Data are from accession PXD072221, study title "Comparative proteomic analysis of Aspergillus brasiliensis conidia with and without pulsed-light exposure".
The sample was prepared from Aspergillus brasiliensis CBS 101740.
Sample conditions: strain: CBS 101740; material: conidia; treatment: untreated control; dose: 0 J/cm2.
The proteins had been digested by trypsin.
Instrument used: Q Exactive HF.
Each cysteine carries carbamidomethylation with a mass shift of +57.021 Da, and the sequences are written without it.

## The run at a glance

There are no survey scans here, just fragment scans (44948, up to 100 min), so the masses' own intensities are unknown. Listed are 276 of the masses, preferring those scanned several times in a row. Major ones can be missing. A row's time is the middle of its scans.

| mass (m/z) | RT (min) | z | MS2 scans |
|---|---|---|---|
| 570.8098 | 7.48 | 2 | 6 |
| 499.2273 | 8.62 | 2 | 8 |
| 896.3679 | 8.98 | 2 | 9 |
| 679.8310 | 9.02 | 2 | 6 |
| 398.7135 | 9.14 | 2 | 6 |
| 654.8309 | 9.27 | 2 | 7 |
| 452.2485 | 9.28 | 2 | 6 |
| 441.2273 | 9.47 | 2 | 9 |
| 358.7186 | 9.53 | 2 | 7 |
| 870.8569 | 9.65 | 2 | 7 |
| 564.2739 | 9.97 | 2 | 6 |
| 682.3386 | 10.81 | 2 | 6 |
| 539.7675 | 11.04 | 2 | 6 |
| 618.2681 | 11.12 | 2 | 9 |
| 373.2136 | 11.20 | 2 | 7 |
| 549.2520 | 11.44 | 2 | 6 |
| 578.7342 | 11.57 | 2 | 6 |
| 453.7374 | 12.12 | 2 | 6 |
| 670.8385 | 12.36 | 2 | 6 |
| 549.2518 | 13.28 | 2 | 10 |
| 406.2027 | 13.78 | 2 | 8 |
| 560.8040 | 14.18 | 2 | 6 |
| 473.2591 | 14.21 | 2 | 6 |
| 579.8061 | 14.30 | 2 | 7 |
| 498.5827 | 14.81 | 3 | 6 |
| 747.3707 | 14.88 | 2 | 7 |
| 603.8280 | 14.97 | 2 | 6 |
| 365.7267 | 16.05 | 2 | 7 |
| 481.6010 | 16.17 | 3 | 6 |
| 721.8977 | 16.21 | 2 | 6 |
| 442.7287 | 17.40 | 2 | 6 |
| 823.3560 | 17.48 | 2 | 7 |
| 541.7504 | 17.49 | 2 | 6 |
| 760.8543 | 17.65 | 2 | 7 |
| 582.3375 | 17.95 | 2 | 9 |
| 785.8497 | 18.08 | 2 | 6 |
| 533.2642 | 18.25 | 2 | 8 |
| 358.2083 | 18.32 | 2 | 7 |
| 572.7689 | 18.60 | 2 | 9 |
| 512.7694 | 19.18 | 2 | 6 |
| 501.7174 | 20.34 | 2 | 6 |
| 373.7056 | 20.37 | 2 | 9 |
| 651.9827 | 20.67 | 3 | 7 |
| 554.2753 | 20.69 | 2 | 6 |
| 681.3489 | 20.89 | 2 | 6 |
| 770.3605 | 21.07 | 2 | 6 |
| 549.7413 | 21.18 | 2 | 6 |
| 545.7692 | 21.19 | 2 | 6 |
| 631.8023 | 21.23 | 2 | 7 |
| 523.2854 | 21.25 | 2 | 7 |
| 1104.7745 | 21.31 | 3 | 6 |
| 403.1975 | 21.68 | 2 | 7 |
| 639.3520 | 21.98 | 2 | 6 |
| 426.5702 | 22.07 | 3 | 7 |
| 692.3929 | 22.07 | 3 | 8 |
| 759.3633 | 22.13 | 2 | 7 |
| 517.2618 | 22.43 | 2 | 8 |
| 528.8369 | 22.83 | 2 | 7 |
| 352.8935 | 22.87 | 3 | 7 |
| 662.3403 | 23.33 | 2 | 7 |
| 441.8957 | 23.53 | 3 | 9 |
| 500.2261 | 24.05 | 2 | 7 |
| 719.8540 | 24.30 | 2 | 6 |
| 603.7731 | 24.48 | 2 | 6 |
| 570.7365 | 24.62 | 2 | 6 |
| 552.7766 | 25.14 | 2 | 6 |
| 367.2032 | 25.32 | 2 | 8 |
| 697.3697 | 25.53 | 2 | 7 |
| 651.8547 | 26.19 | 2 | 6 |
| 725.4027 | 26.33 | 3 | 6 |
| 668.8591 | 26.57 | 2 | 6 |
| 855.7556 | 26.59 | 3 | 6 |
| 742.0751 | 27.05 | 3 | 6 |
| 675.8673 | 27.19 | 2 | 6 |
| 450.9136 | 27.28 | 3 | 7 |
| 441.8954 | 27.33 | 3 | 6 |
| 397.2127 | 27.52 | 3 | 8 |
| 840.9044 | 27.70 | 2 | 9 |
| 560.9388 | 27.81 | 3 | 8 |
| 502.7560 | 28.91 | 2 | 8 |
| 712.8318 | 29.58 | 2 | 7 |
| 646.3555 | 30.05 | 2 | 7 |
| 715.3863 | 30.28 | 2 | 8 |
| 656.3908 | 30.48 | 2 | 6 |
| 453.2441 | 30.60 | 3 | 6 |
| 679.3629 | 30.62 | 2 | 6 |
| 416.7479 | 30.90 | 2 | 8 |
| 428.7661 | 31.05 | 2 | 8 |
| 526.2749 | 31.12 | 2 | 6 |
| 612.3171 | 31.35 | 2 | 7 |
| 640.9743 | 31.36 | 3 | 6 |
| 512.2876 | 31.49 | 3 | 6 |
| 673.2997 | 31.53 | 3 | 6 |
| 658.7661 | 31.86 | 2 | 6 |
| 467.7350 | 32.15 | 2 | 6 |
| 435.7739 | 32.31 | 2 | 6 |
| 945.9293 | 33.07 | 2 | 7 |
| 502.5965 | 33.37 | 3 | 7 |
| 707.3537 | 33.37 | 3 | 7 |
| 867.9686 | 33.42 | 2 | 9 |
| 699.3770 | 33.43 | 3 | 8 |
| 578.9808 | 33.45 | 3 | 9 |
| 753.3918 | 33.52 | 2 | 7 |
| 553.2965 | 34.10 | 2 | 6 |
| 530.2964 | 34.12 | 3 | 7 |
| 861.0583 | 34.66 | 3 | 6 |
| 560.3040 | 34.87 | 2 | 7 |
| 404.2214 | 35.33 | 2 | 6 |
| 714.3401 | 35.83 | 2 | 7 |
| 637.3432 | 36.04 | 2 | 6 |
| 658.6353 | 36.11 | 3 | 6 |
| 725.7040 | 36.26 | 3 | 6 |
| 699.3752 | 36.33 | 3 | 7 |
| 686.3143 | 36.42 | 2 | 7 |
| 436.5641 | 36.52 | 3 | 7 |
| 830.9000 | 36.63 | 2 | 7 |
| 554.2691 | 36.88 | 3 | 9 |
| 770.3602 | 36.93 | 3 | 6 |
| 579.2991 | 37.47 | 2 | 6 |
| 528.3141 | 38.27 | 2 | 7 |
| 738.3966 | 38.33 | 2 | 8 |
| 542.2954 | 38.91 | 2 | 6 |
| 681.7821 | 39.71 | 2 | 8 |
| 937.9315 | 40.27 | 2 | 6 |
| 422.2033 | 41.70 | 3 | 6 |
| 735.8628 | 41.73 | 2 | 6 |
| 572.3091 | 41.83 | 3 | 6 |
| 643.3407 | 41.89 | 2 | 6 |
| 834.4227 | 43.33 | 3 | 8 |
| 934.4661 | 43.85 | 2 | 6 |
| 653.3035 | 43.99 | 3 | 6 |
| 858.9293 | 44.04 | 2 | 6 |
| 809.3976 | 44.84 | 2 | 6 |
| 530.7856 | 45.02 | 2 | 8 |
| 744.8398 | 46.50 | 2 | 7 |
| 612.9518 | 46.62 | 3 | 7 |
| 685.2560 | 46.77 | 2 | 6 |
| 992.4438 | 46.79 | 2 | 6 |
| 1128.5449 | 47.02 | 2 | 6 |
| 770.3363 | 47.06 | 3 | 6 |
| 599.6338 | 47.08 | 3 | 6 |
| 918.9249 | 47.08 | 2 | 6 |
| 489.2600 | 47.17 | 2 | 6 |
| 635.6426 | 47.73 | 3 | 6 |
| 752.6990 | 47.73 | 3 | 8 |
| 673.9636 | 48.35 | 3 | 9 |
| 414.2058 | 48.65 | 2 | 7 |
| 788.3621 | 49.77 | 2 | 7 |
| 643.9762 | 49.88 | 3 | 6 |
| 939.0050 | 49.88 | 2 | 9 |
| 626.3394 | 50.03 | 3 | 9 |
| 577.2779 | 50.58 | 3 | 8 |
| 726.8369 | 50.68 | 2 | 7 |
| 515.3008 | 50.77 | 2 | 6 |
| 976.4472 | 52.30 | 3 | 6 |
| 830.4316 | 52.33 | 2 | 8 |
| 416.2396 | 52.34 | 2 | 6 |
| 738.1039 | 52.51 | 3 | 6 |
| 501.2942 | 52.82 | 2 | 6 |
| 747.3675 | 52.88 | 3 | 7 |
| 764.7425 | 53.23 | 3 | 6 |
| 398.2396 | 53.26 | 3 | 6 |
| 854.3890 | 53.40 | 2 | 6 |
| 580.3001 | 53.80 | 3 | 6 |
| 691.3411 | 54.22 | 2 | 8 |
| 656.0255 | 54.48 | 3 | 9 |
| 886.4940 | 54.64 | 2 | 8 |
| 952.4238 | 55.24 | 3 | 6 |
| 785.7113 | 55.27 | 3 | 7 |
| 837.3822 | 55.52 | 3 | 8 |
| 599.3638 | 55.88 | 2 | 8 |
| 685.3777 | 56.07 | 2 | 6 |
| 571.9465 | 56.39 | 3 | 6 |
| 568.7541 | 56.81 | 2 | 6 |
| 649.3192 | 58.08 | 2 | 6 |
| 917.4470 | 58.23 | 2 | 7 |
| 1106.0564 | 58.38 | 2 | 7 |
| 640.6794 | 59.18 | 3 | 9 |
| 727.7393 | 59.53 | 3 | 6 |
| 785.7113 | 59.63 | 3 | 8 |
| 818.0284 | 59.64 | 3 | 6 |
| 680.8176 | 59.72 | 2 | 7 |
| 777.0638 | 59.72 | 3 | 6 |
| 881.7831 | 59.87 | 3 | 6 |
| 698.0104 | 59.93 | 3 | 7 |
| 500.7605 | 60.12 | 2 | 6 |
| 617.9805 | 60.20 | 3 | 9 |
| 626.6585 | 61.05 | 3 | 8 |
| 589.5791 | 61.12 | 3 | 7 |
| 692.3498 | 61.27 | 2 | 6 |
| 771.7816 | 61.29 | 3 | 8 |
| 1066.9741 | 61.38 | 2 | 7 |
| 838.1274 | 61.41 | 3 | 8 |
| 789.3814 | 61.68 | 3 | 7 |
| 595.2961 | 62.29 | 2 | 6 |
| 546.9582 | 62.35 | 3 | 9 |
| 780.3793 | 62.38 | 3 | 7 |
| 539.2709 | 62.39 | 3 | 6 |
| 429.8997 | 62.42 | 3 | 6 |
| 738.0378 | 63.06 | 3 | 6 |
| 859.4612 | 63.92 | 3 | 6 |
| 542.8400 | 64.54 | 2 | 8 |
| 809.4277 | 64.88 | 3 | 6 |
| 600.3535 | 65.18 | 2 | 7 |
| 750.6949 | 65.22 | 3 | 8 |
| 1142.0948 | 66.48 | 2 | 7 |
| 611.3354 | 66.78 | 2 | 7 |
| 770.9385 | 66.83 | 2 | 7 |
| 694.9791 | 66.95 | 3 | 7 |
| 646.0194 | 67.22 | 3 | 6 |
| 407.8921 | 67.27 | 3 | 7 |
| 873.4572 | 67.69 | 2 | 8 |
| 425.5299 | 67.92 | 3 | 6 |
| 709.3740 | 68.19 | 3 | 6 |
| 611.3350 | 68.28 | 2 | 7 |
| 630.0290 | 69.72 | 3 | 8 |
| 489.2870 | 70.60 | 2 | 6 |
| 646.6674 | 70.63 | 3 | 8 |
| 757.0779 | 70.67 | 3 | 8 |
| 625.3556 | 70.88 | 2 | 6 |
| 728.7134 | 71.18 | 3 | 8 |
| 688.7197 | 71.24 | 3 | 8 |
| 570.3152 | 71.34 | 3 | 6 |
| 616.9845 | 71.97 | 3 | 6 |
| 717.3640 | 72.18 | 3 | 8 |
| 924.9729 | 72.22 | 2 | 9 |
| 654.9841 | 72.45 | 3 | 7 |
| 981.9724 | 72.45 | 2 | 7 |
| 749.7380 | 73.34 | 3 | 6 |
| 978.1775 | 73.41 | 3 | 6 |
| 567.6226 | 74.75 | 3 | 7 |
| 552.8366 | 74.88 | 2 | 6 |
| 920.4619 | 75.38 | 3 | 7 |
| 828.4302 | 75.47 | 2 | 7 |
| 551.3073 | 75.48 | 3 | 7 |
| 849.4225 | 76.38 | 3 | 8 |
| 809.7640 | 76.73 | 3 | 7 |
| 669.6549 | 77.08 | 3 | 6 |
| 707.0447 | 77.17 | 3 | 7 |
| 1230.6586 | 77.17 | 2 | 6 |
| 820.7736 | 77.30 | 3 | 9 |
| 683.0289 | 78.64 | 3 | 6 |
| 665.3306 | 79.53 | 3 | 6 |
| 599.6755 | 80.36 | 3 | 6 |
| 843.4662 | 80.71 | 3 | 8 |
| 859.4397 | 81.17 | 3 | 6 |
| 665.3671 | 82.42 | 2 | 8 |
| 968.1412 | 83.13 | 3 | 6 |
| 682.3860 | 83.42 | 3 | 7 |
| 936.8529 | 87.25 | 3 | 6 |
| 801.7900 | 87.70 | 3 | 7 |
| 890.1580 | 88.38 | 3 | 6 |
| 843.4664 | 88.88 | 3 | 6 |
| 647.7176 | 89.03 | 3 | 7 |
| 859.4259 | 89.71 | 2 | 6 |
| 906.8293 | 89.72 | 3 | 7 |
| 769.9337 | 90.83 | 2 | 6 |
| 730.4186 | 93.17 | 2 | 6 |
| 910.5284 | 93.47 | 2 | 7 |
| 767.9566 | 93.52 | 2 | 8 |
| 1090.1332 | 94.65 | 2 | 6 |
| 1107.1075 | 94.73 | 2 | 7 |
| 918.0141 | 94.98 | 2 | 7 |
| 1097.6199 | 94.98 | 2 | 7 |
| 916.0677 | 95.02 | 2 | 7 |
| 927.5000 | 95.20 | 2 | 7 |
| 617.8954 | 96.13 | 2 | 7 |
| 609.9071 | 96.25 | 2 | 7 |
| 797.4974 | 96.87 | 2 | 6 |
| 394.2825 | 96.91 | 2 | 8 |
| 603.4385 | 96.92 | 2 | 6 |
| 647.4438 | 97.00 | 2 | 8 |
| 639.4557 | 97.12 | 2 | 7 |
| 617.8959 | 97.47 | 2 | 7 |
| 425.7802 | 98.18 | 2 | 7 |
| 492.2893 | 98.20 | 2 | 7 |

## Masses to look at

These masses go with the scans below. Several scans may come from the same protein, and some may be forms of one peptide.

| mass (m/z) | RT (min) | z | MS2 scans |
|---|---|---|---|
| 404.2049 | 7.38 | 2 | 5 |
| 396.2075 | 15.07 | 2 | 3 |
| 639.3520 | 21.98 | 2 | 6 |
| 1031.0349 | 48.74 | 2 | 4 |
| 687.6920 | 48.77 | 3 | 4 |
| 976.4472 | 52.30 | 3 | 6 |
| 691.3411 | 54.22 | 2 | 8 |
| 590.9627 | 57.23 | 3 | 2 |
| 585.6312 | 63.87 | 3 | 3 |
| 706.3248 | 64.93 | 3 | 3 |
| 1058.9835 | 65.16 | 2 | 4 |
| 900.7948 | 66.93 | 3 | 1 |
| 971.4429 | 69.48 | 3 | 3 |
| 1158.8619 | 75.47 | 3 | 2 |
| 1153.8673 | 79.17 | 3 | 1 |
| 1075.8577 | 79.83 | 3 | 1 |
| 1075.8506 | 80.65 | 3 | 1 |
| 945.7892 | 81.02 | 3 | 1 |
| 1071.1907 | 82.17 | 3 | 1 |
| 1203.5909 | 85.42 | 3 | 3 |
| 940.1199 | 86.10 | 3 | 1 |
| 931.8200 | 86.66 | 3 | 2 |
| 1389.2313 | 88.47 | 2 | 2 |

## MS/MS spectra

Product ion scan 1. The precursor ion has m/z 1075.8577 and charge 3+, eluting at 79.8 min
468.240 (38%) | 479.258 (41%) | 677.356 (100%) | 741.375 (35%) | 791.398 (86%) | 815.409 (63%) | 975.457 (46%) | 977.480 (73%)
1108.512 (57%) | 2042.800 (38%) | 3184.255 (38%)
Ions assigned:
m/z 479.258: y4
m/z 677.356: y6
m/z 791.398: y7
m/z 977.480: y8
m/z 1108.512: y9
m/z 815.409: b8
Top hit: EVTPSSTIPLTASDGVTTNM[Oxidation]VMWNPTFQGK (confidence 0.60); alternatively something else (confidence 0.40)
Source protein: Cholesterol oxidase (ASPBRDRAFT_204420, A0A1L9URA2), if the peptide is right

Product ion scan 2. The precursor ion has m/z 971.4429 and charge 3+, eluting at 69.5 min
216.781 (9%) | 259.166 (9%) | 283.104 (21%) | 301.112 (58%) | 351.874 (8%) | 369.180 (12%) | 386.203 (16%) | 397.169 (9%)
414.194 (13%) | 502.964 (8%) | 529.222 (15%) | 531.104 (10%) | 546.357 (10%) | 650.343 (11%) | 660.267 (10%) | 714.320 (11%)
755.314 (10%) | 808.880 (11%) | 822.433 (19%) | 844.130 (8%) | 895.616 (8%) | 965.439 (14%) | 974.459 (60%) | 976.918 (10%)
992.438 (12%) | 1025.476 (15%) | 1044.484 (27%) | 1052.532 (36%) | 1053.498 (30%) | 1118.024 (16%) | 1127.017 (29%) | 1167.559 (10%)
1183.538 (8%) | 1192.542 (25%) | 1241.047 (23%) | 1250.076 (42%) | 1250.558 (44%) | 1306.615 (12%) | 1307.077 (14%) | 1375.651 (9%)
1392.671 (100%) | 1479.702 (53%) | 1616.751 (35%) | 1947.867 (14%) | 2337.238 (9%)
Ions assigned:
m/z 822.433: y7
m/z 1052.532: y9
m/z 1167.559: y10
m/z 1392.671: y12
m/z 1479.702: y13
m/z 1616.751: y14
m/z 808.880: y14++
m/z 974.459: y17++
m/z 1053.498: y19++
m/z 1127.017: y20++
m/z 1192.542: y21++
m/z 1250.076: y22++
m/z 1306.615: y23++
m/z 301.112: b3
m/z 414.194: b4
m/z 529.222: b5
m/z 660.267: b6
m/z 1375.651: y12-NH3
m/z 1044.484: y19-H2O++
m/z 1118.024: y20-H2O++
m/z 1183.538: y21-H2O++
m/z 1241.047: y22-H2O++
m/z 283.104: b3-H2O
m/z 397.169: b4-NH3
m/z 386.203: a4
m/z 965.439: precursor-H2O+++
Top hit: N[Deamidated]GQLDMFGTPAYHSPQDTETAQLAYR (confidence 0.60); alternatively NGQ[Deamidated]LDMFGTPAYHSPQDTETAQLAYR (confidence 0.20); alternatively something else (confidence 0.20)
The peaks do not settle the modification site.
Source protein: Cholesterol oxidase (ASPBRDRAFT_204420, A0A1L9URA2)

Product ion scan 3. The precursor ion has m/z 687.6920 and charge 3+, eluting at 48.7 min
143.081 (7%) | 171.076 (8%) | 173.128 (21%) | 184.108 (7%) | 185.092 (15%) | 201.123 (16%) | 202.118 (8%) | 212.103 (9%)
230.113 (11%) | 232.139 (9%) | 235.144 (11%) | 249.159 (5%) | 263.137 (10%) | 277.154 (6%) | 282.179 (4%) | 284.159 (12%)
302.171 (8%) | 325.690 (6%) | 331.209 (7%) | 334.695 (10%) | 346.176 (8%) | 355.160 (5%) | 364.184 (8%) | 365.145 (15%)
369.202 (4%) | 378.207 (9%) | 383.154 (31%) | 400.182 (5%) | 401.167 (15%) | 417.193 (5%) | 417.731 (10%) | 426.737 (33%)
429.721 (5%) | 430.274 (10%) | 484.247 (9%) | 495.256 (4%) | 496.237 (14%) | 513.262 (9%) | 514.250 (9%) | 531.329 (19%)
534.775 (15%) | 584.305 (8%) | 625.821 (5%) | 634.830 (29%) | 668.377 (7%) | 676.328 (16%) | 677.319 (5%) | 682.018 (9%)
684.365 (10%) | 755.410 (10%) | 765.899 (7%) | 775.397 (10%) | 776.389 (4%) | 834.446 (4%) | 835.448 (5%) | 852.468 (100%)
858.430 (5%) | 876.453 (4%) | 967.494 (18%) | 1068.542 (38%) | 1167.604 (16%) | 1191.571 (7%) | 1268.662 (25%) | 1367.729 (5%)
Ions assigned:
m/z 232.139: y2
m/z 331.209: y3
m/z 430.274: y4
m/z 531.329: y5
m/z 668.377: y6
m/z 334.695: y6++
m/z 755.410: y7
m/z 378.207: y7++
m/z 852.468: y8
m/z 426.737: y8++
m/z 967.494: y9
m/z 484.247: y9++
m/z 1068.542: y10
m/z 534.775: y10++
m/z 1167.604: y11
m/z 584.305: y11++
m/z 1268.662: y12
m/z 634.830: y12++
m/z 1367.729: y13
m/z 684.365: y13++
m/z 765.899: y14++
m/z 230.113: b2
m/z 325.690: y6-H2O++
m/z 369.202: y7-H2O++
m/z 834.446: y8-H2O
m/z 835.448: y8-NH3
m/z 417.731: y8-H2O++
m/z 625.821: y12-H2O++
m/z 212.103: b2-H2O
m/z 400.182: b4-H2O
m/z 401.167: b4-NH3
m/z 513.262: b5-H2O
m/z 514.250: b5-NH3
m/z 676.328: b6-H2O
m/z 677.319: b6-NH3
m/z 775.397: b7-H2O
m/z 776.389: b7-NH3
m/z 876.453: b8-H2O
m/z 1191.571: b11-H2O
m/z 202.118: a2
m/z 682.018: precursor-NH3+++
m/z 173.128: int. VT-CO
m/z 185.092: int. PS
m/z 201.123: int. VT
m/z 235.144: int. YV-CO
m/z 249.159: int. LY-CO
m/z 263.137: int. YV
m/z 277.154: int. LY
m/z 284.159: int. STL-H2O
m/z 302.171: int. STL
m/z 346.176: int. YVT-H2O
m/z 364.184: int. YVT
Top hit: QTSTLYVTVTDPSHTVVGR (confidence 0.99)
Source protein: Cholesterol oxidase (ASPBRDRAFT_204420, A0A1L9URA2)

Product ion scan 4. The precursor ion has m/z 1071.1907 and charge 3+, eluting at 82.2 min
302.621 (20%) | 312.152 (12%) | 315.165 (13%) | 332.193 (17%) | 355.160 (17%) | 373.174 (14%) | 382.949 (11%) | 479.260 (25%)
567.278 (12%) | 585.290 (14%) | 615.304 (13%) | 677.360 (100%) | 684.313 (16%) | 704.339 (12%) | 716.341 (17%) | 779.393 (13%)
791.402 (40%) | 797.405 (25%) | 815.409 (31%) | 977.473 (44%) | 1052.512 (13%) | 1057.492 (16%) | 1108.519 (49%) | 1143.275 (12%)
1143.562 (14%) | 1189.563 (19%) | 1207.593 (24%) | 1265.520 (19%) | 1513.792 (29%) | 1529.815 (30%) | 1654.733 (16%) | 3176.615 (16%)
Ions assigned:
m/z 332.193: y3
m/z 479.260: y4
m/z 677.360: y6
m/z 791.402: y7
m/z 977.473: y8
m/z 1108.519: y9
m/z 1207.593: y10
m/z 815.409: b8
m/z 315.165: y3-NH3
m/z 1189.563: y10-H2O
m/z 312.152: b3-H2O
m/z 684.313: b7-H2O
m/z 797.405: b8-H2O
m/z 585.290: int. PLTASD
Top hit: EVTPSSTIPLTASDGVTTNMVMWNPTFQGK at M+2 (confidence 0.85); alternatively something else (confidence 0.15)
Source protein: Cholesterol oxidase (ASPBRDRAFT_204420, A0A1L9URA2)

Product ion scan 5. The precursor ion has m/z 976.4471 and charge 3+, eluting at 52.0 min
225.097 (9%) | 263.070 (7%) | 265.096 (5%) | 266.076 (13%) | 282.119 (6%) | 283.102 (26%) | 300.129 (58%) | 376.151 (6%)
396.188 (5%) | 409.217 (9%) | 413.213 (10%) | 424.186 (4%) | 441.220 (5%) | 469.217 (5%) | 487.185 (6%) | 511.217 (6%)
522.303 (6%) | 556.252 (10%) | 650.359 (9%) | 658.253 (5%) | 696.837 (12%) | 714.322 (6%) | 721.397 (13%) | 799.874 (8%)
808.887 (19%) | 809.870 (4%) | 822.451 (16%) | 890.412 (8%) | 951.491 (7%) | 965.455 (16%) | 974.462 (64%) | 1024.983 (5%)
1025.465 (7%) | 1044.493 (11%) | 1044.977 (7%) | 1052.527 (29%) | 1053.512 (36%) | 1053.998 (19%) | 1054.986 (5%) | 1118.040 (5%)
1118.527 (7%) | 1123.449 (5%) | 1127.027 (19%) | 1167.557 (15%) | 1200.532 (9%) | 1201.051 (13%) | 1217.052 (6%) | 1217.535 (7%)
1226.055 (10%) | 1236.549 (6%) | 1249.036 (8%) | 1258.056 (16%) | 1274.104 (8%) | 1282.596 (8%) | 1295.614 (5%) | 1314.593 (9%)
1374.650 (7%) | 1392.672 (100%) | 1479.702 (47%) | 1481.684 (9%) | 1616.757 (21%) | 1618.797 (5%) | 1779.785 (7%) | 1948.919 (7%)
Ions assigned:
m/z 409.217: y3
m/z 522.303: y4
m/z 650.359: y5
m/z 721.397: y6
m/z 822.451: y7
m/z 951.491: y8
m/z 1052.527: y9
m/z 1167.557: y10
m/z 1295.614: y11
m/z 1392.672: y12
m/z 696.837: y12++
m/z 1479.702: y13
m/z 1616.757: y14
m/z 808.887: y14++
m/z 890.412: y15++
m/z 974.462: y17++
m/z 1024.983: y18++
m/z 1127.027: y20++
m/z 1200.532: y21++
m/z 1258.056: y22++
m/z 1314.593: y23++
m/z 300.129: b3
m/z 413.213: b4
m/z 1374.650: y12-H2O
m/z 799.874: y14-H2O++
m/z 965.455: y17-H2O++
m/z 1044.493: y19-H2O++
m/z 1044.977: y19-NH3++
m/z 1118.527: y20-NH3++
m/z 1226.055: y22-CH4SO++
m/z 1249.036: y22-H2O++
m/z 1282.596: y23-CH4SO++
m/z 282.119: b3-H2O
m/z 283.102: b3-NH3
m/z 396.188: b4-NH3
m/z 511.217: b5-NH3
m/z 658.253: b6-NH3
m/z 225.097: int. HS
m/z 263.070: int. DM[Oxidation]
m/z 376.151: int. LDM[Oxidation]
m/z 469.217: int. PAYH
m/z 556.252: int. PAYHS
Top hit: NGQLDM[Oxidation]FGTPAYHSPQDTETAQLAYR (confidence 0.99)
Source protein: Cholesterol oxidase (ASPBRDRAFT_204420, A0A1L9URA2)

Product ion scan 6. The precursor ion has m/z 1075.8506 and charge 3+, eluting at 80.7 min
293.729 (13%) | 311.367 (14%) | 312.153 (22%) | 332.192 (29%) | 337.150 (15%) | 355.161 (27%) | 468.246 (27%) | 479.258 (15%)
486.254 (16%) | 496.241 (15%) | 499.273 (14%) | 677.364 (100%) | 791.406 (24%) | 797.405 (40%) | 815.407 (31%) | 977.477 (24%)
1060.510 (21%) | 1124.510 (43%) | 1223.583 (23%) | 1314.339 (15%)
Ions assigned:
m/z 332.192: y3
m/z 479.258: y4
m/z 677.364: y6
m/z 791.406: y7
m/z 977.477: y8
m/z 1124.510: y9
m/z 1223.583: y10
m/z 815.407: b8
m/z 1060.510: y9-CH4SO
m/z 312.153: b3-H2O
m/z 496.241: b5-H2O
m/z 797.405: b8-H2O
m/z 486.254: int. PSSTI
Top hit: EVTPSSTIPLTASDGVTTNMVM[Oxidation]WNPTFQGK (confidence 0.90)
Source protein: Cholesterol oxidase (ASPBRDRAFT_204420, A0A1L9URA2)

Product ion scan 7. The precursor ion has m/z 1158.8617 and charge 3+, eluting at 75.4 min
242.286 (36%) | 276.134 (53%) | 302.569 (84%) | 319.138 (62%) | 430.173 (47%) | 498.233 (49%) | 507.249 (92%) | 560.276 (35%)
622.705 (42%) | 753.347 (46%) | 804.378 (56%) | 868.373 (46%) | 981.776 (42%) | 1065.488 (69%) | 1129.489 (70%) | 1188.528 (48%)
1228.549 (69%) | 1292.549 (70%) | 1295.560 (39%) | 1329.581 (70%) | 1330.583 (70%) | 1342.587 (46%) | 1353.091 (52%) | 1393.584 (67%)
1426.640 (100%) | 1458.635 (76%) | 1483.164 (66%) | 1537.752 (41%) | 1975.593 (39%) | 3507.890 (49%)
Ions assigned:
m/z 507.249: y5
m/z 753.347: y7
m/z 868.373: y8
m/z 1129.489: y10
m/z 1292.549: y11
m/z 1393.584: y12
m/z 1188.528: y21++
m/z 319.138: b3
m/z 560.276: b5
m/z 1342.587: b11
m/z 1065.488: y10-CH4SO
m/z 1228.549: y11-CH4SO
m/z 430.173: b4-NH3
m/z 804.378: b7-NH3
m/z 1295.560: b22-NH3++
m/z 1353.091: b23-NH3++
m/z 276.134: int. FQ
Top hit: GNFQLFNYDSRQPDTANLTYNFDM[Oxidation]VSTSGR (confidence 0.90)
Source protein: Cholesterol oxidase (ASPBRDRAFT_204420, A0A1L9URA2)

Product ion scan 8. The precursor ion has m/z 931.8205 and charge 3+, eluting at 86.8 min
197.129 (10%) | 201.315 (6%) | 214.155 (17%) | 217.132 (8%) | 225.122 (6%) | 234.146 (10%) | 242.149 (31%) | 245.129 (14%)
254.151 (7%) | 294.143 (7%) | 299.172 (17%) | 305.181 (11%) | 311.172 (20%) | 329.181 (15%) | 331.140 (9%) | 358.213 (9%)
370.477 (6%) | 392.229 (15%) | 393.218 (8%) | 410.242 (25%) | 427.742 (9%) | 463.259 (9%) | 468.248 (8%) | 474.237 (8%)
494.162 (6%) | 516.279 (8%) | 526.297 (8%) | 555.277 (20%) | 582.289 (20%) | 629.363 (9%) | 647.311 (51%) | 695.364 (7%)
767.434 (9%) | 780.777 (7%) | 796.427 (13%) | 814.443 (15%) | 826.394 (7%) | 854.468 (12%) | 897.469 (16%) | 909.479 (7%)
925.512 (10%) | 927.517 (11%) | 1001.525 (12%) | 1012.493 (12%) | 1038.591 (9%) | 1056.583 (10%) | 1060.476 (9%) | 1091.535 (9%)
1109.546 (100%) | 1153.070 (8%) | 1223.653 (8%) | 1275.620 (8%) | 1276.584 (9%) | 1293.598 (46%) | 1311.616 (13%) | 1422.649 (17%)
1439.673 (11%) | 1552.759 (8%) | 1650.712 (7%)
Ions assigned:
m/z 234.146: y2
m/z 305.181: y3
m/z 468.248: y4
m/z 582.289: y5
m/z 695.364: y6
m/z 796.427: y7
m/z 897.469: y8
m/z 1012.493: y9
m/z 1109.546: y10
m/z 555.277: y10++
m/z 1311.616: y11
m/z 1439.673: y12
m/z 1552.759: y13
m/z 242.149: b2
m/z 329.181: b3
m/z 1091.535: y10-H2O
m/z 1293.598: y11-H2O
m/z 647.311: y11-H2O++
m/z 1422.649: y12-NH3
m/z 225.122: b2-NH3
m/z 311.172: b3-H2O
m/z 410.242: b4-H2O
m/z 767.434: b7-H2O
m/z 854.468: b8-H2O
m/z 925.512: b9-H2O
m/z 1038.591: b10-H2O
m/z 214.155: a2
m/z 197.129: int. VP
m/z 217.132: int. PF-CO
m/z 245.129: int. PF
m/z 299.172: int. LGQ
m/z 331.140: int. QW[Oxidation]
m/z 358.213: int. PFL
m/z 516.279: int. PFLSA
m/z 629.363: int. PFLSAL
Top hit: QLSVPFLSALGQLQW[Oxidation]PDTTLNYASK (confidence 0.90)
Source protein: Cholesterol oxidase (ASPBRDRAFT_204420, A0A1L9URA2)

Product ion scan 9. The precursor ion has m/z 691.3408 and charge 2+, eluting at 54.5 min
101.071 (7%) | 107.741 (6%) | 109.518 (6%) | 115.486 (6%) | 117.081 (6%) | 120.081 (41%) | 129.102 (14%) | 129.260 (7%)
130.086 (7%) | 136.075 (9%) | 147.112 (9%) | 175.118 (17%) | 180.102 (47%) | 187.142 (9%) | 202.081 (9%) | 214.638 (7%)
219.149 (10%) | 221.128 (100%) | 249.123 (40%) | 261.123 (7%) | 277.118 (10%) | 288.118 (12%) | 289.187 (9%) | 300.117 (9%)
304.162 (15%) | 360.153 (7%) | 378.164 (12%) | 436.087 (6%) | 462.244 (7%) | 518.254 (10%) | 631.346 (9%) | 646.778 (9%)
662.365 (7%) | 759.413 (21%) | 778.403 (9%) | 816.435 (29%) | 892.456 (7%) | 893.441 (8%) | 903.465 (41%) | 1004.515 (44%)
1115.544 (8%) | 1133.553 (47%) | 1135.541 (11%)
Ions assigned:
m/z 175.118: y1
m/z 462.244: y3
m/z 662.365: y5
m/z 759.413: y6
m/z 816.435: y7
m/z 903.465: y8
m/z 1004.515: y9
m/z 1133.553: y10
m/z 249.123: b2
m/z 378.164: b3
m/z 1115.544: y10-H2O
m/z 360.153: b3-H2O
m/z 221.128: a2
m/z 277.118: int. FE
m/z 120.081: immonium F
Top hit: TFETSGPSLWTR (confidence 0.99)
Source protein: Cholesterol oxidase (ASPBRDRAFT_204420, A0A1L9URA2)

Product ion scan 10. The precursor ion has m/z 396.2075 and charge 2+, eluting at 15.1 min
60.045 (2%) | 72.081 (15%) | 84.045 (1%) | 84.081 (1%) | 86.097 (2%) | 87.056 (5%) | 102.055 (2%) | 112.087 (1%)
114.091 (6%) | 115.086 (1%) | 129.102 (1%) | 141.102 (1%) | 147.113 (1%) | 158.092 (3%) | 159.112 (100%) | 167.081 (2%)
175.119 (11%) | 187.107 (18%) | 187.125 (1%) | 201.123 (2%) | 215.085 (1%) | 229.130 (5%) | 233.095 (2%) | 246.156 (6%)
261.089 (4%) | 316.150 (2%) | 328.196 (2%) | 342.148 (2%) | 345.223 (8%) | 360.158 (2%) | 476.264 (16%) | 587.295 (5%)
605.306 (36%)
Ions assigned:
m/z 175.119: y1
m/z 246.156: y2
m/z 345.223: y3
m/z 476.264: y4
m/z 605.306: y5
m/z 187.107: b2
m/z 316.150: b3
m/z 158.092: y1-NH3
m/z 229.130: y2-NH3
m/z 328.196: y3-NH3
m/z 587.295: y5-H2O
m/z 60.045: a1
m/z 159.112: a2
m/z 233.095: int. EM-CO
m/z 261.089: int. EM
m/z 342.148: int. VEM-H2O
m/z 360.158: int. VEM
m/z 72.081: immonium V
m/z 84.045: immonium E-H2O
m/z 102.055: immonium E
m/z 112.087: immonium R-NH3
Top hit: SVEMVAR (confidence 0.99)
Source protein: Cholesterol oxidase (ASPBRDRAFT_204420, A0A1L9URA2)

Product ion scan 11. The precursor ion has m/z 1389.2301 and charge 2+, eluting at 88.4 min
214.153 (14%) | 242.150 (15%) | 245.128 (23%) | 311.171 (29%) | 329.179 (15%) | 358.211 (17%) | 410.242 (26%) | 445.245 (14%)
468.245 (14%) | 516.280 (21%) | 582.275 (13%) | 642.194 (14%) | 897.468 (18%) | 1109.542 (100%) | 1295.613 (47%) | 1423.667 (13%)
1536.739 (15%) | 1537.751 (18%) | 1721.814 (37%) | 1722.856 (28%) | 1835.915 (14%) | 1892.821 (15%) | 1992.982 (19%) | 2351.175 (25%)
Relative to scan 8, this peptide measures about 15.99 Da lighter. Recurring here: scan 8's b2, b3, y4, y8 and y10. Moved by the same mass: scan 8's y11 to 1295.613, y12 to 1423.667, y13 to 1536.739.
Ions assigned:
m/z 468.245: y4
m/z 582.275: y5
m/z 897.468: y8
m/z 1109.542: y10
m/z 1295.613: y11
m/z 1423.667: y12
m/z 1536.739: y13
m/z 1721.814: y15
m/z 1992.982: y18
m/z 242.150: b2
m/z 329.179: b3
m/z 311.171: b3-H2O
m/z 410.242: b4-H2O
m/z 214.153: a2
m/z 245.128: int. PF
m/z 358.211: int. PFL
m/z 516.280: int. PFLSA
m/z 1537.751: y13 13C
Top hit: QLSVPFLSALGQLQWPDTTLNYASK (confidence 0.90)
Source protein: Cholesterol oxidase (ASPBRDRAFT_204420, A0A1L9URA2)

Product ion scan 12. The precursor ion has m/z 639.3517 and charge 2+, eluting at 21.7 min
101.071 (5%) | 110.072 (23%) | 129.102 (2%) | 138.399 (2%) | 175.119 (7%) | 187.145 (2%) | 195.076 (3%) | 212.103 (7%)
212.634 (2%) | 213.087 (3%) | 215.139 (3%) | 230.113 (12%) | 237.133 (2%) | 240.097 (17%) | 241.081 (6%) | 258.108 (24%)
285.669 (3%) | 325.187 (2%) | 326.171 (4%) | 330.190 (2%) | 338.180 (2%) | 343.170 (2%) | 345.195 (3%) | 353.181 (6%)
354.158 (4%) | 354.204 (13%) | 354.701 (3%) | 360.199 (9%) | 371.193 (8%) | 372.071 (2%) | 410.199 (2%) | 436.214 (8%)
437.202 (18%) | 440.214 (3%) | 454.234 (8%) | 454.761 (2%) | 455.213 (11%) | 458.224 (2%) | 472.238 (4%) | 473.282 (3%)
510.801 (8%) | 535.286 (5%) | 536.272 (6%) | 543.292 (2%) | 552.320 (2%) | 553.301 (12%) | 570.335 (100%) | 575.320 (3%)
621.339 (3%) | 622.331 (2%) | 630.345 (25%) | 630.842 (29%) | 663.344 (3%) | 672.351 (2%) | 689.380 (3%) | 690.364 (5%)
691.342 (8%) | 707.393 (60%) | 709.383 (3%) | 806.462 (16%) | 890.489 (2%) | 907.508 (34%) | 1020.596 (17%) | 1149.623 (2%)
Ions assigned:
m/z 175.119: y1
m/z 360.199: y4
m/z 473.282: y5
m/z 570.335: y6
m/z 285.669: y6++
m/z 707.393: y7
m/z 354.204: y7++
m/z 806.462: y8
m/z 907.508: y9
m/z 1020.596: y10
m/z 510.801: y10++
m/z 575.320: y11++
m/z 258.108: b2
m/z 371.193: b3
m/z 472.238: b4
m/z 343.170: y4-NH3
m/z 890.489: y9-NH3
m/z 240.097: b2-H2O
m/z 241.081: b2-NH3
m/z 353.181: b3-H2O
m/z 455.213: b4-NH3
m/z 553.301: b5-H2O
m/z 691.342: b6-NH3
m/z 543.292: b11-H2O++
m/z 101.071: a1
m/z 230.113: a2
m/z 630.345: precursor-H2O++
m/z 630.842: precursor-NH3++
m/z 187.145: int. IT-CO
m/z 215.139: int. IT
m/z 237.133: int. VH
m/z 325.187: int. PIGG
m/z 338.180: int. TVH
m/z 110.072: immonium H
Top hit: QEITVHPIGGAR (confidence 0.99)
Source protein: Cholesterol oxidase (ASPBRDRAFT_204420, A0A1L9URA2)

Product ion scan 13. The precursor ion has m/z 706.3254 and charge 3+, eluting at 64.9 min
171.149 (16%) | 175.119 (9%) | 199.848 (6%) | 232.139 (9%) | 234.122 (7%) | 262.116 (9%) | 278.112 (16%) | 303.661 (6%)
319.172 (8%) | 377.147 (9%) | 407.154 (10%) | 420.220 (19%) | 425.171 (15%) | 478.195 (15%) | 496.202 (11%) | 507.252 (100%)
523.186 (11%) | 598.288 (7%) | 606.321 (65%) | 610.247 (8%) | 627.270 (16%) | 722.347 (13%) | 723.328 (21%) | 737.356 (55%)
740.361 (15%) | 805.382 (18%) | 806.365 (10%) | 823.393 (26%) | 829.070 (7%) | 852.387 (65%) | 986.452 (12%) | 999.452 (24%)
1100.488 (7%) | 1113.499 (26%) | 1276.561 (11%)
Ions assigned:
m/z 175.119: y1
m/z 232.139: y2
m/z 319.172: y3
m/z 420.220: y4
m/z 507.252: y5
m/z 606.321: y6
m/z 303.661: y6++
m/z 737.356: y7
m/z 852.387: y8
m/z 999.452: y9
m/z 1113.499: y10
m/z 1276.561: y11
m/z 627.270: b6
m/z 740.361: b7
m/z 425.171: b4-NH3
m/z 496.202: b5-NH3
m/z 610.247: b6-NH3
m/z 722.347: b7-H2O
m/z 723.328: b7-NH3
m/z 823.393: b8-H2O
m/z 986.452: b9-H2O
m/z 1100.488: b10-H2O
m/z 278.112: int. YN
m/z 377.147: int. NFD
Top hit: QPDTANLTYNFDMVSTSGR (confidence 0.99)
Source protein: Cholesterol oxidase (ASPBRDRAFT_204420, A0A1L9URA2)

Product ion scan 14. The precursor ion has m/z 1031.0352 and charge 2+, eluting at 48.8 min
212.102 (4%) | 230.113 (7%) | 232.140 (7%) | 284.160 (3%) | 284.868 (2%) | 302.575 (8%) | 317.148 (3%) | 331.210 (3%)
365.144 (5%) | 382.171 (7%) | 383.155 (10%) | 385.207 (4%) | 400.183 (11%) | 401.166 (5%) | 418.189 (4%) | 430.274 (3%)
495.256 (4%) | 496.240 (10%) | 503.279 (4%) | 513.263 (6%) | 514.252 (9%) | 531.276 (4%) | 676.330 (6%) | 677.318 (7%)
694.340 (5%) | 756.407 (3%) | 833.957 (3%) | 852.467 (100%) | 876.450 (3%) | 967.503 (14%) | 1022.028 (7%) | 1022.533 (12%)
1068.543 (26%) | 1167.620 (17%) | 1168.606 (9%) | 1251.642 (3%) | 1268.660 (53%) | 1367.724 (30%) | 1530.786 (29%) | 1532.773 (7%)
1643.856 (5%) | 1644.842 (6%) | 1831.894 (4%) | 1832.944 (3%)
Same neutral mass as scan 3, in a different charge state and at about the same time. The peaks in common include that scan's y3, y4, y8, y9, y10, y11, y12 and y13.
Ions assigned:
m/z 232.140: y2
m/z 331.210: y3
m/z 430.274: y4
m/z 852.467: y8
m/z 967.503: y9
m/z 1068.543: y10
m/z 1167.620: y11
m/z 1268.660: y12
m/z 1367.724: y13
m/z 1530.786: y14
m/z 1643.856: y15
m/z 230.113: b2
m/z 317.148: b3
m/z 418.189: b4
m/z 531.276: b5
m/z 694.340: b6
m/z 1251.642: y12-NH3
m/z 212.102: b2-H2O
m/z 400.183: b4-H2O
m/z 401.166: b4-NH3
m/z 513.263: b5-H2O
m/z 514.252: b5-NH3
m/z 676.330: b6-H2O
m/z 677.318: b6-NH3
m/z 876.450: b8-H2O
m/z 503.279: a5
m/z 1022.028: precursor-H2O++
m/z 1022.533: precursor-NH3++
Top hit: QTSTLYVTVTDPSHTVVGR (confidence 0.99)
Source protein: Cholesterol oxidase (ASPBRDRAFT_204420, A0A1L9URA2)

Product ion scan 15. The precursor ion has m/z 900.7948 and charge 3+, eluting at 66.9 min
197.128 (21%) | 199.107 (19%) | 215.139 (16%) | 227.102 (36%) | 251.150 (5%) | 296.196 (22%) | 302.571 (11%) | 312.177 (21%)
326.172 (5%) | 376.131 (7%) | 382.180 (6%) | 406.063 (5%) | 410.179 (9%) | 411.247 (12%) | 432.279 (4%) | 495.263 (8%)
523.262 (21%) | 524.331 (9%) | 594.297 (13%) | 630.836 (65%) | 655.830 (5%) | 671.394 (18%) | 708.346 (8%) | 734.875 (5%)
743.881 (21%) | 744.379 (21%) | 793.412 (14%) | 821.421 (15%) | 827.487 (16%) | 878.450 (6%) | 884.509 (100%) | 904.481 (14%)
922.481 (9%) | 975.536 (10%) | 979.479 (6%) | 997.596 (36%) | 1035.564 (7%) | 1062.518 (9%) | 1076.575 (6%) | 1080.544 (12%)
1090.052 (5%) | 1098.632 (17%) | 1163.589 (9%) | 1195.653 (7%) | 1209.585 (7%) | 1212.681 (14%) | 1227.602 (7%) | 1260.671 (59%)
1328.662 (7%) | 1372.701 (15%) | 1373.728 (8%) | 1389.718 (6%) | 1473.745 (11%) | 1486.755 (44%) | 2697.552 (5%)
Ions assigned:
m/z 312.177: y2
m/z 411.247: y3
m/z 524.331: y4
m/z 671.394: y5
m/z 827.487: y7
m/z 884.509: y8
m/z 997.596: y9
m/z 1098.632: y10
m/z 1212.681: y11
m/z 1372.701: y12
m/z 1473.745: y13
m/z 410.179: b4
m/z 523.262: b5
m/z 594.297: b6
m/z 708.346: b7
m/z 821.421: b8
m/z 922.481: b9
m/z 979.479: b10
m/z 1080.544: b11
m/z 1227.602: b12
m/z 1328.662: b13
m/z 1195.653: y11-NH3
m/z 904.481: b9-H2O
m/z 1062.518: b11-H2O
m/z 1209.585: b12-H2O
m/z 655.830: b13-H2O++
m/z 382.180: a4
m/z 495.263: a5
m/z 197.128: int. LT-H2O
m/z 215.139: int. LT
m/z 251.150: int. HL
m/z 376.131: int. TCN
Top hit: GSQHLANLTGTFTCNTLGGVFLVHR (confidence 0.99)
Source protein: Cholesterol oxidase (ASPBRDRAFT_204420, A0A1L9URA2)

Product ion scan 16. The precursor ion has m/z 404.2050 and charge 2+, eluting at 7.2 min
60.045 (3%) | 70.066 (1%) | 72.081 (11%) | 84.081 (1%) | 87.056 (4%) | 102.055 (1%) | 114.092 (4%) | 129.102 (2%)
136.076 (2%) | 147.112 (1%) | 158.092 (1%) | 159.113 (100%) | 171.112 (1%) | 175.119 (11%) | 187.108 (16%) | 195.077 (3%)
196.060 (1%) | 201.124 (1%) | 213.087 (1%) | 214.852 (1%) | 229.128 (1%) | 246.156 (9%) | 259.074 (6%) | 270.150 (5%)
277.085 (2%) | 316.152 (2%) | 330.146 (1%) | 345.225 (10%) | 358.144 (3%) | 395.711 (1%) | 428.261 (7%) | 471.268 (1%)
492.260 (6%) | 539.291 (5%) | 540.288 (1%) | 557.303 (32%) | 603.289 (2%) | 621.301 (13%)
Against scan 10, the neutral mass is about 16.00 Da heavier. The peaks in common include scan 10's b2, b3, y1, y2 and y3. Moved by the same mass: that scan's y4 to 492.260, y5 to 621.301.
Ions assigned:
m/z 175.119: y1
m/z 246.156: y2
m/z 345.225: y3
m/z 492.260: y4
m/z 621.301: y5
m/z 187.108: b2
m/z 316.152: b3
m/z 158.092: y1-NH3
m/z 229.128: y2-NH3
m/z 428.261: y4-CH4SO
m/z 557.303: y5-CH4SO
m/z 603.289: y5-H2O
m/z 60.045: a1
m/z 159.113: a2
m/z 171.112: int. VA
m/z 259.074: int. EM[Oxidation]-H2O
m/z 277.085: int. EM[Oxidation]
m/z 72.081: immonium V
m/z 102.055: immonium E
Top hit: SVEM[Oxidation]VAR (confidence 0.99)
Source protein: Cholesterol oxidase (ASPBRDRAFT_204420, A0A1L9URA2)

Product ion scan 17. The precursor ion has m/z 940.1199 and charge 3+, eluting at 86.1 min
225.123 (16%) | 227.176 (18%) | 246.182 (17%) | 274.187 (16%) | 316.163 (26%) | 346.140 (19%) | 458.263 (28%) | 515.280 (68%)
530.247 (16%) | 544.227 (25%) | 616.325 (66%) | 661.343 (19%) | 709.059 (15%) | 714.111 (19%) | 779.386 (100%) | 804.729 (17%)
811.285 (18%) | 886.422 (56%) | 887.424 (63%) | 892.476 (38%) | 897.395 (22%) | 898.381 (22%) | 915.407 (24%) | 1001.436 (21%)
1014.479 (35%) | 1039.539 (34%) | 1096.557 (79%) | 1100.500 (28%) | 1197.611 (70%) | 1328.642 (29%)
Ions assigned:
m/z 246.182: y2
m/z 458.263: y4
m/z 515.280: y5
m/z 616.325: y6
m/z 779.386: y7
m/z 892.476: y8
m/z 1039.539: y9
m/z 1096.557: y10
m/z 1197.611: y11
m/z 1328.642: y12
m/z 544.227: b5
m/z 915.407: b9
m/z 1014.479: b10
m/z 897.395: b9-H2O
m/z 898.381: b9-NH3
Top hit: ATENQNTGVVFSEIMTGFIYTGPDVK (confidence 0.90)
Source protein: Cholesterol oxidase (ASPBRDRAFT_204420, A0A1L9URA2)

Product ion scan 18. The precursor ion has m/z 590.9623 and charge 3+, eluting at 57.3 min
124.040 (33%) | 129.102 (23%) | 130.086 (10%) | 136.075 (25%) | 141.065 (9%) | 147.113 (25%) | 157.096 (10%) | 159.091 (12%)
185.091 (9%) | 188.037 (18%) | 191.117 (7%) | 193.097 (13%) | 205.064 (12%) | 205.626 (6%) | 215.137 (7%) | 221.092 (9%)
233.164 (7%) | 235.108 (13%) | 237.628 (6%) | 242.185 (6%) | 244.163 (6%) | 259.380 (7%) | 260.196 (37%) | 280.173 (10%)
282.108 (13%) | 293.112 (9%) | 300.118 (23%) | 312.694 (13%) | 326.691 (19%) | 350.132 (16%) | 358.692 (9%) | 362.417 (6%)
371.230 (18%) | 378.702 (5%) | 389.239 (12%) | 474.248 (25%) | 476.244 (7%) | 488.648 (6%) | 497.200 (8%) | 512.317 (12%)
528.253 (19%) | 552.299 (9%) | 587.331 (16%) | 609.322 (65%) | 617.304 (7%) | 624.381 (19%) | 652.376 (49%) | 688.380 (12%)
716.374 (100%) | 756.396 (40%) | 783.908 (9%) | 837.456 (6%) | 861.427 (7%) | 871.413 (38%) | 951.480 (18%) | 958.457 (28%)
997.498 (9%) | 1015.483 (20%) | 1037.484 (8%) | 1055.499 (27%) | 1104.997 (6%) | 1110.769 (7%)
Ions assigned:
m/z 147.113: y1
m/z 260.196: y2
m/z 389.239: y3
m/z 552.299: y4
m/z 609.322: y5
m/z 756.396: y6
m/z 378.702: y6++
m/z 871.413: y7
m/z 958.457: y8
m/z 1055.499: y9
m/z 528.253: y9++
m/z 783.908: y13++
m/z 205.064: b2
m/z 474.248: b4
m/z 237.628: b4++
m/z 587.331: b5
m/z 716.374: b6
m/z 358.692: b6++
m/z 1015.483: b9
m/z 129.102: y1-H2O
m/z 130.086: y1-NH3
m/z 242.185: y2-H2O
m/z 371.230: y3-H2O
m/z 1037.484: y9-H2O
m/z 141.065: b2-CH4SO
m/z 652.376: b6-CH4SO
m/z 951.480: b9-CH4SO
m/z 688.380: a6
m/z 157.096: int. PS-CO
m/z 185.091: int. PS
m/z 193.097: int. GY-CO
m/z 221.092: int. GY
m/z 282.108: int. PSD-H2O
m/z 293.112: int. YE
m/z 300.118: int. PSD
m/z 350.132: int. SDF
m/z 497.200: int. FGYE
m/z 512.317: int. LRIE
m/z 136.075: immonium Y
Top hit: GM[Oxidation]LRIEPSDFGYELK (confidence 0.99)
Source protein: Cholesterol oxidase (ASPBRDRAFT_204420, A0A1L9URA2)

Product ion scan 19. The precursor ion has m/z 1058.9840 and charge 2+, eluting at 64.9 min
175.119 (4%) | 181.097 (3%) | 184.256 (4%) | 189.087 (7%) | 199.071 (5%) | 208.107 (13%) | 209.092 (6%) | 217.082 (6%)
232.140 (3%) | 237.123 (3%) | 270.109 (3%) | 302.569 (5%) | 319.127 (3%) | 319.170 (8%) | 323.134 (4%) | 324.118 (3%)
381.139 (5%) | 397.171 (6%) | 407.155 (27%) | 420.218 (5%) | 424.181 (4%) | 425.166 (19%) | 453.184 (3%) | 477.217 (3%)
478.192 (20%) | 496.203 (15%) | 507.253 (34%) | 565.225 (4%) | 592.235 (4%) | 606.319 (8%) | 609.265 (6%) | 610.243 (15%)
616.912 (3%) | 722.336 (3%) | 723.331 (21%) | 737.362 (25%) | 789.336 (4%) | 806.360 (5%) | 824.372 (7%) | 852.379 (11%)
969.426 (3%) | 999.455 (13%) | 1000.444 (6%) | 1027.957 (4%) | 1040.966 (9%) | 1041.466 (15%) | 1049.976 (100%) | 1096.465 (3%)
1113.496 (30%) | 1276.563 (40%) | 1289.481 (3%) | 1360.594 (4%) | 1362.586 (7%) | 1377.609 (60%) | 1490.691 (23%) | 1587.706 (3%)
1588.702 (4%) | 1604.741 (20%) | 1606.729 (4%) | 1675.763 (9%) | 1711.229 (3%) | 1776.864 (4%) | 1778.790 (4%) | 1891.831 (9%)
Same neutral mass as scan 13, in a different charge state and at about the same time. Shared peaks include scan 13's y4, y5, y6, y7, y8, y9, y10 and y11.
Ions assigned:
m/z 175.119: y1
m/z 232.140: y2
m/z 319.170: y3
m/z 420.218: y4
m/z 507.253: y5
m/z 606.319: y6
m/z 737.362: y7
m/z 852.379: y8
m/z 999.455: y9
m/z 1113.496: y10
m/z 1276.563: y11
m/z 1377.609: y12
m/z 1490.691: y13
m/z 1604.741: y14
m/z 1675.763: y15
m/z 1891.831: y17
m/z 1096.465: y10-NH3
m/z 1360.594: y12-NH3
m/z 1587.706: y14-NH3
m/z 208.107: b2-H2O
m/z 209.092: b2-NH3
m/z 323.134: b3-H2O
m/z 324.118: b3-NH3
m/z 424.181: b4-H2O
m/z 425.166: b4-NH3
m/z 496.203: b5-NH3
m/z 609.265: b6-H2O
m/z 610.243: b6-NH3
m/z 722.336: b7-H2O
m/z 723.331: b7-NH3
m/z 824.372: b8-NH3
m/z 1362.586: b12-H2O
m/z 1049.976: precursor-H2O++
m/z 189.087: int. ST
m/z 199.071: int. DT-H2O
m/z 217.082: int. DT
m/z 1588.702: y14-NH3 13C
Top hit: QPDTANLTYNFDMVSTSGR (confidence 0.99)
Source protein: Cholesterol oxidase (ASPBRDRAFT_204420, A0A1L9URA2)

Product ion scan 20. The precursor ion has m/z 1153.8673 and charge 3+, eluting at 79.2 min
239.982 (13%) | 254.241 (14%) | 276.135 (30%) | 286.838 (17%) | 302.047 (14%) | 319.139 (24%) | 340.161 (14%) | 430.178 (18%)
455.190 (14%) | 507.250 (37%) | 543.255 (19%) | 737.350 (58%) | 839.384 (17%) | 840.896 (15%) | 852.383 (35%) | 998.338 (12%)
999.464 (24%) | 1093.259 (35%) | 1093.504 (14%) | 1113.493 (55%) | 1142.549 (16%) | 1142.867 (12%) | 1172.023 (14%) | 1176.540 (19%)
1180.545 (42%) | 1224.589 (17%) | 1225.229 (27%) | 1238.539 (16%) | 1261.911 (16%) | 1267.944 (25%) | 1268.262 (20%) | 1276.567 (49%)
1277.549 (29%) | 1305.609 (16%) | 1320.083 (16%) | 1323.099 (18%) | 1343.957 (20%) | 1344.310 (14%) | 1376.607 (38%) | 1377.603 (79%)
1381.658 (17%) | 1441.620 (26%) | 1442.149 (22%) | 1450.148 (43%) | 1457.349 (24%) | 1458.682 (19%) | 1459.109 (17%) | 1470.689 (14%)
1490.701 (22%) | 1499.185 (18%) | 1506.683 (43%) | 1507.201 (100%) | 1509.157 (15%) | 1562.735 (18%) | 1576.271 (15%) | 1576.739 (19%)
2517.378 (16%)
Ions assigned:
m/z 507.250: y5
m/z 737.350: y7
m/z 852.383: y8
m/z 999.464: y9
m/z 1113.493: y10
m/z 1276.567: y11
m/z 1377.603: y12
m/z 1490.701: y13
m/z 1180.545: y21++
m/z 1376.607: y24++
m/z 1450.148: y25++
m/z 1506.683: y26++
m/z 319.139: b3
m/z 1470.689: b12
m/z 1172.023: y21-NH3++
m/z 1441.620: y25-NH3++
m/z 430.178: b4-NH3
m/z 543.255: b5-NH3
m/z 276.135: int. FQ
Top hit: GNFQLFNYDSRQPDTANLTYNFDMVSTSGR at M+1 (confidence 0.90)
Source protein: Cholesterol oxidase (ASPBRDRAFT_204420, A0A1L9URA2)

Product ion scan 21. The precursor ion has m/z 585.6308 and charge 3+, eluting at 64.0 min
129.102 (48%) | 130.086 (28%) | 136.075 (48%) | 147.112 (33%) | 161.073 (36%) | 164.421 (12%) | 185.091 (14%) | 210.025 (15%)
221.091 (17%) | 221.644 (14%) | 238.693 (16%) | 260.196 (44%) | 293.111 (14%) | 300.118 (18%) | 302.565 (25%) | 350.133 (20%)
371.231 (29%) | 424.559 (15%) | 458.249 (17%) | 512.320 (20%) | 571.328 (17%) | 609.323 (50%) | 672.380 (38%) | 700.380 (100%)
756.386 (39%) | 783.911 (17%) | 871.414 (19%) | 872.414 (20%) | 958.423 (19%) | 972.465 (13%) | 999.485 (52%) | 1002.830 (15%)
Against scan 18, the neutral mass is about 15.99 Da lighter. Recurring here: that scan's y1, y2, y5, y6, y7 and y13++. Shifted by that mass: scan 18's b4 to 458.249, b5 to 571.328, b6 to 700.380, b9 to 999.485.
Ions assigned:
m/z 147.112: y1
m/z 260.196: y2
m/z 609.323: y5
m/z 756.386: y6
m/z 871.414: y7
m/z 783.911: y13++
m/z 458.249: b4
m/z 571.328: b5
m/z 700.380: b6
m/z 999.485: b9
m/z 129.102: y1-H2O
m/z 130.086: y1-NH3
m/z 371.231: y3-H2O
m/z 161.073: a2
m/z 672.380: a6
m/z 185.091: int. PS
m/z 221.091: int. GY
m/z 293.111: int. YE
m/z 300.118: int. PSD
m/z 350.133: int. SDF
m/z 512.320: int. LRIE
m/z 136.075: immonium Y
m/z 872.414: y7 13C
Top hit: GMLRIEPSDFGYELK (confidence 0.99)
Source protein: Cholesterol oxidase (ASPBRDRAFT_204420, A0A1L9URA2)

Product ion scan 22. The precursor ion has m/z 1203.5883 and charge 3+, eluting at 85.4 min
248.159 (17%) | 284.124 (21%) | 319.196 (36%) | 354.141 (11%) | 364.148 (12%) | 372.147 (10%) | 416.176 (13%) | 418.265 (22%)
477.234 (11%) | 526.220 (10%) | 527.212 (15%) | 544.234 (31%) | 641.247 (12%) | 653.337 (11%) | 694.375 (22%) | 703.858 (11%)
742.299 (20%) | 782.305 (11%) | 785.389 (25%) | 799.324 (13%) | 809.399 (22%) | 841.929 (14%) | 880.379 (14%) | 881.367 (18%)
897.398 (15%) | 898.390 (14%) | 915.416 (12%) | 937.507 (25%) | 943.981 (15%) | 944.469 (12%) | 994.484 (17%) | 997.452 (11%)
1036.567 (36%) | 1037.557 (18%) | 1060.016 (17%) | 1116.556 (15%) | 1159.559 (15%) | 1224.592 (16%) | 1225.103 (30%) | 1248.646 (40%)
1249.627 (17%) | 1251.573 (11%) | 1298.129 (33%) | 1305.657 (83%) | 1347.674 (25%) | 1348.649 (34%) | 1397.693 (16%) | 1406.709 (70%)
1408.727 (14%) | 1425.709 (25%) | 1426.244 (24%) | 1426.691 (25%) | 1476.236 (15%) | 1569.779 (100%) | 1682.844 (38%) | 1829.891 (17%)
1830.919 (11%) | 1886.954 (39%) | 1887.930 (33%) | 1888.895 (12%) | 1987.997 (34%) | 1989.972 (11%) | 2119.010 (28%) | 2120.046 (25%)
Relative to scan 17, the neutral mass is about 790.41 Da heavier. Shared peaks include scan 17's b5 and b9. Shifted by that mass: that scan's y2 to 1036.567 (y9 here), y4 to 1248.646 (y11 here), y5 to 1305.657 (y12 here), y6 to 1406.709 (y13 here), y7 to 1569.779 (y14 here).
Ions assigned:
m/z 248.159: y2
m/z 319.196: y3
m/z 418.265: y4
m/z 694.375: y6
m/z 809.399: y7
m/z 937.507: y8
m/z 1036.567: y9
m/z 1248.646: y11
m/z 1305.657: y12
m/z 653.337: y12++
m/z 1406.709: y13
m/z 703.858: y13++
m/z 1569.779: y14
m/z 785.389: y14++
m/z 1682.844: y15
m/z 841.929: y15++
m/z 1886.954: y17
m/z 943.981: y17++
m/z 1987.997: y18
m/z 994.484: y18++
m/z 2119.010: y19
m/z 1060.016: y19++
m/z 1116.556: y20++
m/z 1224.592: y22++
m/z 1298.129: y23++
m/z 1347.674: y24++
m/z 1425.709: y26++
m/z 1476.236: y27++
m/z 416.176: b4
m/z 544.234: b5
m/z 915.416: b9
m/z 284.124: b3-H2O
m/z 526.220: b5-H2O
m/z 527.212: b5-NH3
m/z 641.247: b6-NH3
m/z 742.299: b7-NH3
m/z 799.324: b8-NH3
m/z 897.398: b9-H2O
m/z 898.390: b9-NH3
m/z 997.452: b10-NH3
m/z 354.141: int. ENQ-H2O
m/z 364.148: int. FSE
m/z 372.147: int. ENQ
m/z 477.234: int. FSEI
m/z 1225.103: y22++ 13C
Top hit: ATENQNTGVVFSEIMTGFIYTGPDVKDFEVATK (confidence 0.99)
Source protein: Cholesterol oxidase (ASPBRDRAFT_204420, A0A1L9URA2)

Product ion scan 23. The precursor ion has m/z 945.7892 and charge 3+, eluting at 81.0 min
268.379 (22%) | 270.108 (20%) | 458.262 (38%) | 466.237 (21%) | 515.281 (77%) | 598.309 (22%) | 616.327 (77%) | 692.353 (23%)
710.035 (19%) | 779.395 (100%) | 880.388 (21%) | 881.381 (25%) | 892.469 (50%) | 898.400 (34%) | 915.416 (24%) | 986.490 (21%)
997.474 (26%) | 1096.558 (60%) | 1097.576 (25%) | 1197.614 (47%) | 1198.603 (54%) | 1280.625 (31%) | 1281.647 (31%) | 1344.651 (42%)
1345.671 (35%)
Ions assigned:
m/z 458.262: y4
m/z 515.281: y5
m/z 616.327: y6
m/z 779.395: y7
m/z 892.469: y8
m/z 1096.558: y10
m/z 1197.614: y11
m/z 1344.651: y12
m/z 915.416: b9
m/z 598.309: y6-H2O
m/z 898.400: b9-NH3
m/z 997.474: b10-NH3
m/z 270.108: int. GPD
Top hit: ATENQNTGVVFSEIM[Oxidation]TGFIYTGPDVK at M+1 (confidence 0.90)
Source protein: Cholesterol oxidase (ASPBRDRAFT_204420, A0A1L9URA2)

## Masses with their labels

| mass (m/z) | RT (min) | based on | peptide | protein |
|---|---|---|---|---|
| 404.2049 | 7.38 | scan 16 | SVEM[Oxidation]VAR | Cholesterol oxidase (A0A1L9URA2) |
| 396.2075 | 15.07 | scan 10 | SVEMVAR | Cholesterol oxidase (A0A1L9URA2) |
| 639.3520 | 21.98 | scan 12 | QEITVHPIGGAR | Cholesterol oxidase (A0A1L9URA2) |
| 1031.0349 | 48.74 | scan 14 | QTSTLYVTVTDPSHTVVGR | Cholesterol oxidase (A0A1L9URA2) |
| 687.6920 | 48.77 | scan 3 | QTSTLYVTVTDPSHTVVGR | Cholesterol oxidase (A0A1L9URA2) |
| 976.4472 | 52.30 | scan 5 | NGQLDM[Oxidation]FGTPAYHSPQDTETAQLAYR | Cholesterol oxidase (A0A1L9URA2) |
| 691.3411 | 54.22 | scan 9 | TFETSGPSLWTR | Cholesterol oxidase (A0A1L9URA2) |
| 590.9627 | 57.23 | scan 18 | GM[Oxidation]LRIEPSDFGYELK | Cholesterol oxidase (A0A1L9URA2) |
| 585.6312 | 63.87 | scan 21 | GMLRIEPSDFGYELK | Cholesterol oxidase (A0A1L9URA2) |
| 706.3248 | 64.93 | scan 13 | QPDTANLTYNFDMVSTSGR | Cholesterol oxidase (A0A1L9URA2) |
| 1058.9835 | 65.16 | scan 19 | QPDTANLTYNFDMVSTSGR | Cholesterol oxidase (A0A1L9URA2) |
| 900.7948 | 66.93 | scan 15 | GSQHLANLTGTFTCNTLGGVFLVHR | Cholesterol oxidase (A0A1L9URA2) |
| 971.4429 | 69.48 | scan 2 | N[Deamidated]GQLDMFGTPAYHSPQDTETAQLAYR (site uncertain) | Cholesterol oxidase (A0A1L9URA2) |
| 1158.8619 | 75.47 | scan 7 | GNFQLFNYDSRQPDTANLTYNFDM[Oxidation]VSTSGR | Cholesterol oxidase (A0A1L9URA2) |
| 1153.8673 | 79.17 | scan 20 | GNFQLFNYDSRQPDTANLTYNFDMVSTSGR at M+1 | Cholesterol oxidase (A0A1L9URA2) |
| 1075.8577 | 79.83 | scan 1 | EVTPSSTIPLTASDGVTTNM[Oxidation]VMWNPTFQGK (uncertain) | Cholesterol oxidase (A0A1L9URA2), if the peptide is right |
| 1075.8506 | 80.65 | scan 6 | EVTPSSTIPLTASDGVTTNMVM[Oxidation]WNPTFQGK | Cholesterol oxidase (A0A1L9URA2) |
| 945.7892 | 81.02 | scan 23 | ATENQNTGVVFSEIM[Oxidation]TGFIYTGPDVK at M+1 | Cholesterol oxidase (A0A1L9URA2) |
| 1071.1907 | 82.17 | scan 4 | EVTPSSTIPLTASDGVTTNMVMWNPTFQGK at M+2 | Cholesterol oxidase (A0A1L9URA2) |
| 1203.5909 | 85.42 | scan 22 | ATENQNTGVVFSEIMTGFIYTGPDVKDFEVATK | Cholesterol oxidase (A0A1L9URA2) |
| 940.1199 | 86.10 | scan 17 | ATENQNTGVVFSEIMTGFIYTGPDVK | Cholesterol oxidase (A0A1L9URA2) |
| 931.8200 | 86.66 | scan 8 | QLSVPFLSALGQLQW[Oxidation]PDTTLNYASK | Cholesterol oxidase (A0A1L9URA2) |
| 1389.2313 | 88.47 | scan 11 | QLSVPFLSALGQLQWPDTTLNYASK | Cholesterol oxidase (A0A1L9URA2) |

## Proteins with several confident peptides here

- Scans 2, 3, 4, 5, 6, 7, 8, 9, 10, 11, 12, 13, 14, 15, 16, 17, 18, 19, 20, 21, 22 and 23: 13 peptides of Cholesterol oxidase (ASPBRDRAFT_204420, A0A1L9URA2). These scans cover residues 597-608, 665-671, 683-708, 712-744, 770-824, 848-893 and 907-961 of its 1305 residues. Scan 1 may belong here too.